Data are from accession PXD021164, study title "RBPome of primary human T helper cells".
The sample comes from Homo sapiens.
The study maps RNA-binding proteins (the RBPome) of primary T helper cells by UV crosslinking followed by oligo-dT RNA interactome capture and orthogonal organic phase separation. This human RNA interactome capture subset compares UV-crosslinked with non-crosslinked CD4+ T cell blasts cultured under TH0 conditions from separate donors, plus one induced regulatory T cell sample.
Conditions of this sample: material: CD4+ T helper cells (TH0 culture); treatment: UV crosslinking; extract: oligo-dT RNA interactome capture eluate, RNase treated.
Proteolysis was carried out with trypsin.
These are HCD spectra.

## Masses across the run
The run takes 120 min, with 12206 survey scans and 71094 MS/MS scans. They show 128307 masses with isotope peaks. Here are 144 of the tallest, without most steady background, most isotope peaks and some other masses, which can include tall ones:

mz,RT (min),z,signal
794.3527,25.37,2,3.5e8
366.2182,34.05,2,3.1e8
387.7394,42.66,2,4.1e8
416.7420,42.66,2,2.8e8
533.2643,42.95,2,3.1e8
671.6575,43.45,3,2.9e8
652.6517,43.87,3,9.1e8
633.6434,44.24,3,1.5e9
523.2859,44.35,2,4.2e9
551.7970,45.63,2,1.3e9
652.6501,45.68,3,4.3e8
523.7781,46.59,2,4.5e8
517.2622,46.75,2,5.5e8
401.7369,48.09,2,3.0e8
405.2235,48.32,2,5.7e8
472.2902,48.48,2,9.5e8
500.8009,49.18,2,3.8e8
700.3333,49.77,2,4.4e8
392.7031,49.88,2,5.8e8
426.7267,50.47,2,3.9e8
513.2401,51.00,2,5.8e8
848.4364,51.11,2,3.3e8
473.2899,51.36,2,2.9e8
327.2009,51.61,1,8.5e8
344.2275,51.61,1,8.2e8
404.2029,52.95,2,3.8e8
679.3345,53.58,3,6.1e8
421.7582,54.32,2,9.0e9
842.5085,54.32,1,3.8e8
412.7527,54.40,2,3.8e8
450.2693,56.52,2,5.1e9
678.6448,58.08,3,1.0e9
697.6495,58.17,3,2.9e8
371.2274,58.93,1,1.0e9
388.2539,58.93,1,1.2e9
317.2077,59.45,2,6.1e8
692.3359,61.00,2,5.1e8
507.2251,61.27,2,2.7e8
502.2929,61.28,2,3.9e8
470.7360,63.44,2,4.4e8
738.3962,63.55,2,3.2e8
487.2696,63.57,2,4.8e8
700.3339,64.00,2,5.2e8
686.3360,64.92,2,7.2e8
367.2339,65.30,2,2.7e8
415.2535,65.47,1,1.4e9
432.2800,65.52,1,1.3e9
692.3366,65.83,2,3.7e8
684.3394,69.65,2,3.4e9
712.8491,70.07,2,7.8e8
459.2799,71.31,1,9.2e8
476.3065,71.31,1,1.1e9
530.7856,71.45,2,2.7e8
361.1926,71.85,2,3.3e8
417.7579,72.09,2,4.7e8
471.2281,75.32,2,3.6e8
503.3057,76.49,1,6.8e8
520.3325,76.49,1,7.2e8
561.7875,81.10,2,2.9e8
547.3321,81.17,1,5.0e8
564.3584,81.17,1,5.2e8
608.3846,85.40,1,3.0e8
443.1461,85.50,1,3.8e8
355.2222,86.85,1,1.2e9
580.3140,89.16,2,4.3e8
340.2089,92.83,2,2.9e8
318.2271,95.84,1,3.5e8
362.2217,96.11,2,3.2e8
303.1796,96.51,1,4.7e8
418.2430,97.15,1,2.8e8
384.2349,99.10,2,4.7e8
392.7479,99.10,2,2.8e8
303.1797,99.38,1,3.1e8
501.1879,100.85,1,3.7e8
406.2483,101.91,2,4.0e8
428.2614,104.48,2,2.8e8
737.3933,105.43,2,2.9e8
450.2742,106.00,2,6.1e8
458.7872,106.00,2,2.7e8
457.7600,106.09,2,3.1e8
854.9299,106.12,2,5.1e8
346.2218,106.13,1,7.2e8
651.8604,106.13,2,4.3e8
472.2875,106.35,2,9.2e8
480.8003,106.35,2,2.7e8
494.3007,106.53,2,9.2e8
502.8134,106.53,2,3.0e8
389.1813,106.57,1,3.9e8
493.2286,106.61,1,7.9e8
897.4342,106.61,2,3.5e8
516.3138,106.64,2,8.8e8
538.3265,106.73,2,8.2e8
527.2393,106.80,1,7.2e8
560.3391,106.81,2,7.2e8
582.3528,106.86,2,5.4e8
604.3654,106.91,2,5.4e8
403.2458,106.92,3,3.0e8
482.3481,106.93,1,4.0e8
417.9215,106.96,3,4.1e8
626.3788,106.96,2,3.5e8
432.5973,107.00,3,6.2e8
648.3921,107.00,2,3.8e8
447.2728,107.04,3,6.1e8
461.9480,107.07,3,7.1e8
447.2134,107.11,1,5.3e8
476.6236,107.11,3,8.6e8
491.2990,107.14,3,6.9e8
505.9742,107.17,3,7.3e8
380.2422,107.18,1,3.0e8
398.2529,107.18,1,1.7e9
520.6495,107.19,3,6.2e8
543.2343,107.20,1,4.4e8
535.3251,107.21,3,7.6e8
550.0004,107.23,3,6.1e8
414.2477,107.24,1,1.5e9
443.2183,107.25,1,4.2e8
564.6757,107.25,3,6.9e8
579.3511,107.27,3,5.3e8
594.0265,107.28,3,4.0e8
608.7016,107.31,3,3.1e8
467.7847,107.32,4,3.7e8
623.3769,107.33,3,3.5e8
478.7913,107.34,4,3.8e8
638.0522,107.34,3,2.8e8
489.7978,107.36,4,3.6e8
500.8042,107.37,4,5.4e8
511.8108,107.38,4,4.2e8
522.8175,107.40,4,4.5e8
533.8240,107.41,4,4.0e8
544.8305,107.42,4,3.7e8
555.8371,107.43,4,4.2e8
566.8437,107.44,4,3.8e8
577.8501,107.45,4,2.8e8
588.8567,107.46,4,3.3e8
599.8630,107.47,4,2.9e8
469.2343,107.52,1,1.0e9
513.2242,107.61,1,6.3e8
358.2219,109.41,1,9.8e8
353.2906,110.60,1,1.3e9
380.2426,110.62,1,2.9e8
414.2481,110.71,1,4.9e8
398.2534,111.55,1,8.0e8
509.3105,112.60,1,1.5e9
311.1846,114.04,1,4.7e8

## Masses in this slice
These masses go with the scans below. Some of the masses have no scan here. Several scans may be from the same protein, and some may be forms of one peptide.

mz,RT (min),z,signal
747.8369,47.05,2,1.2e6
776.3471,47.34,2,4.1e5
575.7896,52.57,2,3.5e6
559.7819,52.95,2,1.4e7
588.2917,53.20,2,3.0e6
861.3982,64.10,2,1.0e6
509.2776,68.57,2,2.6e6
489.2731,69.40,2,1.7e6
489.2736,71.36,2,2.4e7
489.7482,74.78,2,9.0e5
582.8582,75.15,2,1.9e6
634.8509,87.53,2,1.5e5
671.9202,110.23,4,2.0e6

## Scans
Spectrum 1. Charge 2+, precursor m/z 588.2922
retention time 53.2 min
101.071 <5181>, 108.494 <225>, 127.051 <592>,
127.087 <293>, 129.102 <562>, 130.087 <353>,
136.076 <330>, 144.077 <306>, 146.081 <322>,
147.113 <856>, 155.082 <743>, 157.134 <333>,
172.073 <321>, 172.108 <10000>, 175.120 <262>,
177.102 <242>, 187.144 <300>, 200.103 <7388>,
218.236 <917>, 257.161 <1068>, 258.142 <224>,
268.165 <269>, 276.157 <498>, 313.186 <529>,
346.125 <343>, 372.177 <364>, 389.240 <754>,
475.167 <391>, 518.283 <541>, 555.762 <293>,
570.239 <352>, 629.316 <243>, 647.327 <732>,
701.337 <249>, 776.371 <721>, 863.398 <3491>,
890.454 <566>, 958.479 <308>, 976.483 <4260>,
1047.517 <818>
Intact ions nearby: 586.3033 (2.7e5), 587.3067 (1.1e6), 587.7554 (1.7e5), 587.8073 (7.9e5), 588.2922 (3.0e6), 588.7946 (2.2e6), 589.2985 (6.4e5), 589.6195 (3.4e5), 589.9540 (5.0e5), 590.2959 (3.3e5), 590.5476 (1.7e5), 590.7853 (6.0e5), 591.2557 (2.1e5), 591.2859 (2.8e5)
Peaks accounted for: 147.113: y1+ +K; 276.157: y2+ +E; 389.240: y3+ +L; 518.283: y4+ +E; 647.327: y5+ +E; 776.371: y6+ +E; 863.398: y7+ +S; 976.483: y8+ +L; 1047.517: y9+ +A; 200.103: b2+ +[Carbamidomethyl]-AA; 313.186: b3+ +L; 129.102: y1-H2O+; 130.087: y1-NH3+; 258.142: y2-H2O+; 629.316: y5-H2O+; 958.479: y8-H2O+; 101.071: a1+; 172.108: a2+; 346.125: SEE internal; 372.177: EEL internal; 475.167: SEEE internal
Call: [Carbamidomethyl]-AALSEEELEK [85%]

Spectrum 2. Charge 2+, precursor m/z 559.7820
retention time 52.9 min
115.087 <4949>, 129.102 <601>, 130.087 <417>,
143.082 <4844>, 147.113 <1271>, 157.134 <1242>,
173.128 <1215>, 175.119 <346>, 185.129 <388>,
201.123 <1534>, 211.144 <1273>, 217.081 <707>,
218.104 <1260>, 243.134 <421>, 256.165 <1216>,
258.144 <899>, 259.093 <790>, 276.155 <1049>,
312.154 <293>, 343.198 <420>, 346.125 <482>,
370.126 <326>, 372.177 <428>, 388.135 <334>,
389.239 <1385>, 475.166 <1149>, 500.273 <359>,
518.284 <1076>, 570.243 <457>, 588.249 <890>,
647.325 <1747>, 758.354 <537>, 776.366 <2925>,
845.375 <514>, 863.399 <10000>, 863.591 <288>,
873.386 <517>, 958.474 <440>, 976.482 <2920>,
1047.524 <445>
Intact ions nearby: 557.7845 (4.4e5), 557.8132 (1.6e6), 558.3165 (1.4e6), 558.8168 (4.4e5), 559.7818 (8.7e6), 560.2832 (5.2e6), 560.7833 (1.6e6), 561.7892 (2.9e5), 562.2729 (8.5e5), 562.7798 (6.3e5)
Relative to scan 1, this peptide measures about 57.02 Da lighter. The peaks in common include scan 1's y2+, y3+, y4+, y5+, y6+, y7+, y8+ and y9+. Shifted by that mass: that scan's b2+ to 143.082, b3+ to 256.165.
Peaks accounted for: 147.113: y1+ +K; 276.155: y2+ +E; 389.239: y3+ +L; 518.284: y4+ +E; 647.325: y5+ +E; 776.366: y6+ +E; 863.399: y7+ +S; 976.482: y8+ +L; 1047.524: y9+ +A; 143.082: b2+ +AA; 256.165: b3+ +L; 343.198: b4+ +S; 129.102: y1-H2O+; 130.087: y1-NH3+; 258.144: y2-H2O+; 500.273: y4-H2O+; 758.354: y6-H2O+; 958.474: y8-H2O+; 115.087: a2+; 157.134: AL-CO internal; 173.128: LS-CO internal; 185.129: AL internal; 201.123: LS internal; 217.081: SE internal; 243.134: EL internal; 259.093: EE internal; 346.125: SEE internal; 370.126: EEE-H2O internal; 372.177: EEL internal; 388.135: EEE internal; 475.166: SEEE internal
Call: AALSEEELEK [99%]

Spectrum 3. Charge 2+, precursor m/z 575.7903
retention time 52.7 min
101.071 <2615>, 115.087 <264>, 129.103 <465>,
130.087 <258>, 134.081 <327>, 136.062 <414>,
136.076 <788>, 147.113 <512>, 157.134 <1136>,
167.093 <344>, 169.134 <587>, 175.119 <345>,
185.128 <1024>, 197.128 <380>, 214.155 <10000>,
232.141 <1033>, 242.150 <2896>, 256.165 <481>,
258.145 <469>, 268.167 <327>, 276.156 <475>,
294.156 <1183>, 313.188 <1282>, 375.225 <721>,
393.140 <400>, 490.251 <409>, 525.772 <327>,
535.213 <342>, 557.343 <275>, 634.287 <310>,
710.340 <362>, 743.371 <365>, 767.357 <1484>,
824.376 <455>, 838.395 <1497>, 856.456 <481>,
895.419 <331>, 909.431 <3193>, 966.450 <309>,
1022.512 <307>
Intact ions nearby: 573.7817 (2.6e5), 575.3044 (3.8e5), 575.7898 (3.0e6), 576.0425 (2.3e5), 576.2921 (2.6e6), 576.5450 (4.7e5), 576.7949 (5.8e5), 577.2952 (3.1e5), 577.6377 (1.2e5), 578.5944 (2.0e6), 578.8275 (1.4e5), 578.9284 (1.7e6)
Peaks accounted for: 147.113: y1+ +K; 276.156: y2+ +E; 375.225: y3+ +V; 490.251: y4+ +D; 710.340: y6+ +GY; 767.357: y7+ +G; 838.395: y8+ +A; 909.431: y9+ +A; 1022.512: y10+ +L; 242.150: b2+ +[Carbamidomethyl]-AL; 313.188: b3+ +A; 129.103: y1-H2O+; 130.087: y1-NH3+; 258.145: y2-H2O+; 101.071: a1+; 214.155: a2+; 157.134: LA-CO internal; 185.128: LA internal; 256.165: LAA internal; 393.140: GGYD internal; 136.076: imm(Y)
Call: [Carbamidomethyl]-ALAAGGYDVEK [70%]

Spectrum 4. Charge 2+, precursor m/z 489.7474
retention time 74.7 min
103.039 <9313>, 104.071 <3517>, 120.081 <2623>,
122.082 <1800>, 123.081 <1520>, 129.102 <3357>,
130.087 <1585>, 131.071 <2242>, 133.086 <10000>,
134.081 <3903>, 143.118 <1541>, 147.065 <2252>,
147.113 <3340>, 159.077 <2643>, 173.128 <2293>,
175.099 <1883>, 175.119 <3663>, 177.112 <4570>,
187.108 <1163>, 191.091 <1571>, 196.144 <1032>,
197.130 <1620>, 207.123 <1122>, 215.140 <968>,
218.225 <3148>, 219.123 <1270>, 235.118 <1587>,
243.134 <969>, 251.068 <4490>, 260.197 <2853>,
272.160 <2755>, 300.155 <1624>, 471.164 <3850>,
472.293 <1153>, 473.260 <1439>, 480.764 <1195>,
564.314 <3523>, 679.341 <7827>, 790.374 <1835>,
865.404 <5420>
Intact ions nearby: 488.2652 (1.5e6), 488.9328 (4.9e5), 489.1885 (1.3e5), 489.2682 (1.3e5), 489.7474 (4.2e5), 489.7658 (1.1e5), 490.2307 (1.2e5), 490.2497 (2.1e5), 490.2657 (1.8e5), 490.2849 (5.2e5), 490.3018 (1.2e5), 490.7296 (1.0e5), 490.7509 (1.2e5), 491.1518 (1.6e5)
Peaks accounted for: 175.119: y1+ +R; 564.314: y4+ +FLE; 679.341: y5+ +D; 865.404: y6+ +E[Carbamidomethyl]; 300.155: b2+ +IE[Carbamidomethyl]; 272.160: a2+; 120.081: imm(F)
Call: IE[Carbamidomethyl]DFLER [70%] / [Carbamidomethyl]-IEDFLER [5%]

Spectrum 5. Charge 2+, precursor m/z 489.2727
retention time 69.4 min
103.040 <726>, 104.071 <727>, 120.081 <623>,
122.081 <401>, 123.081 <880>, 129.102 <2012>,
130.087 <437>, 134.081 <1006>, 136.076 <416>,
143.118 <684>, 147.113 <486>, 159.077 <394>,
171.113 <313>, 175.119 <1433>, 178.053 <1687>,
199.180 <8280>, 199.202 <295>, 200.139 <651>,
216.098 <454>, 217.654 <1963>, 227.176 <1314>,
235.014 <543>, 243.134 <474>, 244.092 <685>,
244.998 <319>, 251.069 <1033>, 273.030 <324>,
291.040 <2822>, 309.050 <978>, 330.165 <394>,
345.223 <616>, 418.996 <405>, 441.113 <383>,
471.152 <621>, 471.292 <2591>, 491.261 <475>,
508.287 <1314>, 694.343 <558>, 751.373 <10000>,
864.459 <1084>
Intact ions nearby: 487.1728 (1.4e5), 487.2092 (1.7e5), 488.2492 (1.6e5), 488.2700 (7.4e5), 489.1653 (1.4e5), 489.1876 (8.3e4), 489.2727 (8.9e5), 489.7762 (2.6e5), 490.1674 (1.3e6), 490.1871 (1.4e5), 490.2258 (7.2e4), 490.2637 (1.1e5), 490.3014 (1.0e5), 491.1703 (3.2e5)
Peaks accounted for: 175.119: y1+ +R; 345.223: y3+ +GL; 508.287: y4+ +Y; 694.343: y5+ +E[Carbamidomethyl]; 751.373: y6+ +G; 864.459: y7+ +I; 227.176: b2+ +LI; 491.261: y4-NH3+; 199.180: a2+; 143.118: IG-CO internal; 171.113: IG internal; 216.098: GE[Carbamidomethyl]-CO internal; 244.092: GE[Carbamidomethyl] internal; 136.076: imm(Y)
Call: LIGE[Carbamidomethyl]YGLR [90%]

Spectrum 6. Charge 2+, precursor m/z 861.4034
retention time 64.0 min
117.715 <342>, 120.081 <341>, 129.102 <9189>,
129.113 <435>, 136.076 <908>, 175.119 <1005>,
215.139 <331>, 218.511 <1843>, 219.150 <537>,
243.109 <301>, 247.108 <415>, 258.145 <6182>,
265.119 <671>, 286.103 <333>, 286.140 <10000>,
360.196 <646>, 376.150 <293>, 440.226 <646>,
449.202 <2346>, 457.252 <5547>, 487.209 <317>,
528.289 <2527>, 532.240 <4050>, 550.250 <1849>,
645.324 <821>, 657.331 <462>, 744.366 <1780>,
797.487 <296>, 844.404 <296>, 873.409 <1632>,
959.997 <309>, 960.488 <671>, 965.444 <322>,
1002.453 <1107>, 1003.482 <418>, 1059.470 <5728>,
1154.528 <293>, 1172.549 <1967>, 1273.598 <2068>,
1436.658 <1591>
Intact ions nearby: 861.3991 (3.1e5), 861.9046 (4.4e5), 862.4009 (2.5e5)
Peaks accounted for: 175.119: y1+ +R; 360.196: y3+ +GQ; 457.252: y4+ +P; 528.289: y5+ +A; 657.331: y6+ +E; 744.366: y7+ +S; 873.409: y8+ +E; 1002.453: y9+ +E; 1059.470: y10+ +G; 1172.549: y11+ +L; 1273.598: y12+ +T; 1436.658: y13+ +Y; 286.140: b2+ +[Carbamidomethyl]-VE; 449.202: b3+ +Y; 550.250: b4+ +T; 440.226: y4-NH3+; 1154.528: y11-H2O+; 532.240: b4-H2O+; 645.324: b5-H2O+; 129.102: a1+; 258.145: a2+; 215.139: TL internal; 247.108: YT-H2O internal; 265.119: YT internal; 129.113: imm(R); 136.076: imm(Y)
Call: [Carbamidomethyl]-VEYTLGEESEAPGQR [55%] / VE[Carbamidomethyl]YTLGEESEAPGQR [20%]

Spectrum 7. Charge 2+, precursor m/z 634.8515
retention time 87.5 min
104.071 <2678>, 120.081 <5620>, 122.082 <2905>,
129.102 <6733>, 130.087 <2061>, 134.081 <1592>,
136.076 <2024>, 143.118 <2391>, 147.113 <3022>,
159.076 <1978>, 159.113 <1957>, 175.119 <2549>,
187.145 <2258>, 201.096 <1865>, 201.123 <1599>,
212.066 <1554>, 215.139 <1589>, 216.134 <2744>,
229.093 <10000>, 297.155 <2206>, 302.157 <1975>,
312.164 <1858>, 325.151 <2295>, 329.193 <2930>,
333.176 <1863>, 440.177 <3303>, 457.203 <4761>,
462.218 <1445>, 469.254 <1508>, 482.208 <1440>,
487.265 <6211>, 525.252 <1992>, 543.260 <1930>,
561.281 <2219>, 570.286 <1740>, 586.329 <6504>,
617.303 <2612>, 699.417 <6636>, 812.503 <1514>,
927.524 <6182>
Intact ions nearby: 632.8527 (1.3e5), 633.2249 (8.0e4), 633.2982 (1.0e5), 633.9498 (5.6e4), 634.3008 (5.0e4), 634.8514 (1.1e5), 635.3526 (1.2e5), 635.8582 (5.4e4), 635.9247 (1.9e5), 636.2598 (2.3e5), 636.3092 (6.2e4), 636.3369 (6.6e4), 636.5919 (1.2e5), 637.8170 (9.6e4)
Peaks accounted for: 175.119: y1+ +R; 329.193: y3+ +PG; 487.265: y5+ +GT; 586.329: y6+ +V; 699.417: y7+ +L; 812.503: y8+ +I; 927.524: y9+ +D; 229.093: b2+ +[Carbamidomethyl]-NG; 457.203: b4+ +ID; 570.286: b5+ +I; 312.164: y3-NH3+; 469.254: y5-H2O+; 212.066: b2-NH3+; 325.151: b3-NH3+; 440.177: b4-NH3+; 201.096: a2+; 159.076: GT internal
Call: [Carbamidomethyl]-NGIDILVGTPGR [50%]

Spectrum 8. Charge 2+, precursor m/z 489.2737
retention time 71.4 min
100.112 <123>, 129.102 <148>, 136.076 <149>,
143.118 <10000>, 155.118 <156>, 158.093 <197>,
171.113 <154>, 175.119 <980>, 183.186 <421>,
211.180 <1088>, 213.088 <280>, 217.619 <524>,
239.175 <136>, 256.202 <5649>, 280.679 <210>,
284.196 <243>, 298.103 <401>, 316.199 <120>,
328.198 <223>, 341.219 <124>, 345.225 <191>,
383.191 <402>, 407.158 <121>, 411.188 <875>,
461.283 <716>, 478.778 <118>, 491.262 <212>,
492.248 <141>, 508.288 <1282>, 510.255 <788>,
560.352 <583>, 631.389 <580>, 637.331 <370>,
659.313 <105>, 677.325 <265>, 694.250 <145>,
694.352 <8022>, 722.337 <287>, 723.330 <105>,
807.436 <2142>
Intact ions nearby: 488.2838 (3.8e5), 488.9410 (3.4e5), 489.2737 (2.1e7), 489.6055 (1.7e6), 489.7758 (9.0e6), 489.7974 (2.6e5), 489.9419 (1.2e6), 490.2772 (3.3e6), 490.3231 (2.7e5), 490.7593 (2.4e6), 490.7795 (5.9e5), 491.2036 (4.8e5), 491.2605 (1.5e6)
Same precursor as scan 5, but 2 min later. A modification may sit on another residue here, which would move the fragments between the two sites. Recurring here: that scan's y1+, y3+ and y4+.
Peaks accounted for: 175.119: y1+ +R; 345.225: y3+ +GL; 508.288: y4+ +Y; 637.331: y5+ +E; 694.352: y6+ +G; 807.436: y7+ +I; 171.113: b1+ +[Carbamidomethyl]-L; 284.196: b2+ +I; 341.219: b3+ +G; 158.093: y1-NH3+; 328.198: y3-NH3+; 491.262: y4-NH3+; 677.325: y6-NH3+; 143.118: a1+; 256.202: a2+; 407.158: GEYG internal; 136.076: imm(Y)
Call: [Carbamidomethyl]-LIGEYGLR [90%]

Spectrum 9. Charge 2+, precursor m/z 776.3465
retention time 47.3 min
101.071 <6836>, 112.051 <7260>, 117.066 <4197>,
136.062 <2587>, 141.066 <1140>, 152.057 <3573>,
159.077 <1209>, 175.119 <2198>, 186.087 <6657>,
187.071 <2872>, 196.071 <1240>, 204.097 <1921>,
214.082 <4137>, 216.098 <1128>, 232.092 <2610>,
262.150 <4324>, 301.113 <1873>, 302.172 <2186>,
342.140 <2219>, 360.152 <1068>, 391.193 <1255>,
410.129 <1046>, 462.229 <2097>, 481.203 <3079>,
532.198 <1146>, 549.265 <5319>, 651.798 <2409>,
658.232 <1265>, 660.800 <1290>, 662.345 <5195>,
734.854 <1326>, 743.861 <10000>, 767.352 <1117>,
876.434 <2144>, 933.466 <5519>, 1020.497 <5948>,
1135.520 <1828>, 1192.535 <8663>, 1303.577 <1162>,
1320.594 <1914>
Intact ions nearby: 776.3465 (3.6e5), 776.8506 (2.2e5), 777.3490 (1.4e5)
Peaks accounted for: 175.119: y1+ +R; 262.150: y2+ +S; 391.193: y3+ +E; 462.229: y4+ +A; 549.265: y5+ +S; 662.345: y6+ +L; 876.434: y8+ +VD; 933.466: y9+ +G; 1020.497: y10+ +S; 1135.520: y11+ +D; 1192.535: y12+ +G; 1320.594: y13+ +Q; 660.800: y13++; 232.092: b2+ +[Carbamidomethyl]-SS; 360.152: b3+ +Q; 532.198: b5+ +GD; 1303.577: y13-NH3+; 651.798: y13-H2O++; 214.082: b2-H2O+; 342.140: b3-H2O+; 658.232: b7-H2O+; 117.066: a1+; 204.097: a2+; 767.352: prec-H2O++; 141.066: SA-H2O internal; 159.077: SA internal; 186.087: QG internal; 216.098: SQ internal; 301.113: QGD internal; 101.071: imm(Q)
Call: [Carbamidomethyl]-SSQGDSGVDLSAESR [70%]

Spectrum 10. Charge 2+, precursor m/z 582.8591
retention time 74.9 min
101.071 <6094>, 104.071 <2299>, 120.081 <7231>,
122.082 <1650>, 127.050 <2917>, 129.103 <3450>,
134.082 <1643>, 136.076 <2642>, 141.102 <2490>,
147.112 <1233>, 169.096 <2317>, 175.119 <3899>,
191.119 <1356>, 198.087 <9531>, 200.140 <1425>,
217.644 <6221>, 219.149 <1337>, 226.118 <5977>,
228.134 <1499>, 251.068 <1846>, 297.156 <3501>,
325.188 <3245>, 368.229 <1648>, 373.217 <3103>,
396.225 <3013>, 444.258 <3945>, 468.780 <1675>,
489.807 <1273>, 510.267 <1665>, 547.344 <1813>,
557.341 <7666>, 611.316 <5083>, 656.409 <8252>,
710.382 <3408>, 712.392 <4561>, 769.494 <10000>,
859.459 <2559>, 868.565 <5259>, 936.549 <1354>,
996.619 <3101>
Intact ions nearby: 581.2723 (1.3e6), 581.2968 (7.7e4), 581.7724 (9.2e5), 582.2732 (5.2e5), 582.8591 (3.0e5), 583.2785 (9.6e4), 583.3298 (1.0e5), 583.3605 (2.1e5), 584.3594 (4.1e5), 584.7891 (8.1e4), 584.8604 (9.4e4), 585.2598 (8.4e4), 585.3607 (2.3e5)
Peaks accounted for: 175.119: y1+ +R; 373.217: y3+ +PT; 444.258: y4+ +A; 557.341: y5+ +L; 656.409: y6+ +V; 769.494: y7+ +L; 868.565: y8+ +V; 996.619: y9+ +Q; 547.344: y10++ +P; 169.096: b2+ +AP; 297.156: b3+ +Q; 396.225: b4+ +V; 489.807: y9-H2O++; 141.102: a2+; 368.229: a4+; 200.140: QV-CO internal; 226.118: PQ internal; 228.134: QV internal; 325.188: PQV internal; 101.071: imm(Q)
Call: APQVLVLAPTR [99%]

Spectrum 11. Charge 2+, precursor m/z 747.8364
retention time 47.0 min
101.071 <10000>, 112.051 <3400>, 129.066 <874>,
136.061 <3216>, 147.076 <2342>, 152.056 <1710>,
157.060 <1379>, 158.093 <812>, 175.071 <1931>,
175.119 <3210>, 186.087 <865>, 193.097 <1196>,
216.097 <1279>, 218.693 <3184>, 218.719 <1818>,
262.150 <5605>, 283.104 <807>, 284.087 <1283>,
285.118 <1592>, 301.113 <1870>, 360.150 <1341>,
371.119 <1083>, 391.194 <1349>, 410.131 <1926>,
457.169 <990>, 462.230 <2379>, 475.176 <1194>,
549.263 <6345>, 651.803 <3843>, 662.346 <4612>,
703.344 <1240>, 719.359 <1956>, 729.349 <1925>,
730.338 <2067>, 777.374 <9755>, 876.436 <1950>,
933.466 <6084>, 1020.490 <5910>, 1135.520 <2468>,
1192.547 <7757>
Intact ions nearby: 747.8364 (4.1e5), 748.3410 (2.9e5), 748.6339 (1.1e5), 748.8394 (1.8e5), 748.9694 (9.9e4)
Peaks accounted for: 175.119: y1+ +R; 262.150: y2+ +S; 391.194: y3+ +E; 462.230: y4+ +A; 549.263: y5+ +S; 662.346: y6+ +L; 777.374: y7+ +D; 876.436: y8+ +V; 933.466: y9+ +G; 1020.490: y10+ +S; 1135.520: y11+ +D; 1192.547: y12+ +G; 175.071: b2+ +SS; 360.150: b4+ +QG; 475.176: b5+ +D; 158.093: y1-NH3+; 651.803: y13-H2O++; 157.060: b2-H2O+; 285.118: b3-H2O+; 457.169: b5-H2O+; 147.076: a2+; 186.087: QG internal; 216.097: SQ internal; 301.113: QGD internal; 101.071: imm(Q)
Call: SSQGDSGVDLSAESR [99%]

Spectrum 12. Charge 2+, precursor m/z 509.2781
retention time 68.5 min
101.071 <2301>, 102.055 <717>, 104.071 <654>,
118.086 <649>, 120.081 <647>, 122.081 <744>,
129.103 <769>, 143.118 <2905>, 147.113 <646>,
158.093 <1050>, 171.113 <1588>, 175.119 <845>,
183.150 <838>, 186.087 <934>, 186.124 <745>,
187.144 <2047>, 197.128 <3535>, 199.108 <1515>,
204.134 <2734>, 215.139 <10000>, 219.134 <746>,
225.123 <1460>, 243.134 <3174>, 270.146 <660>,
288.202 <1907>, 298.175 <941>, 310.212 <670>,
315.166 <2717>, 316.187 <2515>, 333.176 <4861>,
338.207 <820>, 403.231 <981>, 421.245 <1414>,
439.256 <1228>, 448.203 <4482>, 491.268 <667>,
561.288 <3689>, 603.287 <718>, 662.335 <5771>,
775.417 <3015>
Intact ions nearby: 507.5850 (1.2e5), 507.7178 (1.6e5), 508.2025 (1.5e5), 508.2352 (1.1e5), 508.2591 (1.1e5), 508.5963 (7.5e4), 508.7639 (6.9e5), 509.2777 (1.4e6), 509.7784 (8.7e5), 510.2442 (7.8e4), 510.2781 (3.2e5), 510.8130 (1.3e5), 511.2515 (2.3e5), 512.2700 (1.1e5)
Peaks accounted for: 147.113: y1+ +K; 333.176: y2+ +E[Carbamidomethyl]; 448.203: y3+ +D; 561.288: y4+ +L; 662.335: y5+ +T; 775.417: y6+ +L; 243.134: b2+ +EL; 129.103: y1-H2O+; 315.166: y2-H2O+; 225.123: b2-H2O+; 338.207: b3-H2O+; 439.256: b4-H2O+; 102.055: a1+; 215.139: a2+
Call: ELLTLDE[Carbamidomethyl]K [70%] / ELLTLDEK[Carbamidomethyl] [5%]

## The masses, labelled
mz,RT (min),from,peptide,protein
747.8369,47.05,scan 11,SSQGDSGVDLSAESR,PRRC2B
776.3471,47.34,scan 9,[Carbamidomethyl]-SSQGDSGVDLSAESR (uncertain),"PRRC2B, if the peptide is right"
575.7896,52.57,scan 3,[Carbamidomethyl]-ALAAGGYDVEK (uncertain),"H1-5, if the peptide is right"
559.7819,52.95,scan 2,AALSEEELEK,EIF4G1
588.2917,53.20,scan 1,[Carbamidomethyl]-AALSEEELEK,EIF4G1
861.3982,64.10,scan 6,[Carbamidomethyl]-VEYTLGEESEAPGQR (uncertain),"EIF4G1, if the peptide is right"
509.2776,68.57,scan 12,ELLTLDE[Carbamidomethyl]K (uncertain),"RPS9, if the peptide is right"
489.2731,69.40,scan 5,LIGE[Carbamidomethyl]YGLR,RPS9
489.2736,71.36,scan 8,[Carbamidomethyl]-LIGEYGLR,RPS9
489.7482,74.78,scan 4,IE[Carbamidomethyl]DFLER (uncertain),"RPS9, if the peptide is right"
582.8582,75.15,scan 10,APQVLVLAPTR,DDX21
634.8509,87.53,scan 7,[Carbamidomethyl]-NGIDILVGTPGR (only a guess),"DDX21 (or a close relative), if the peptide is right"
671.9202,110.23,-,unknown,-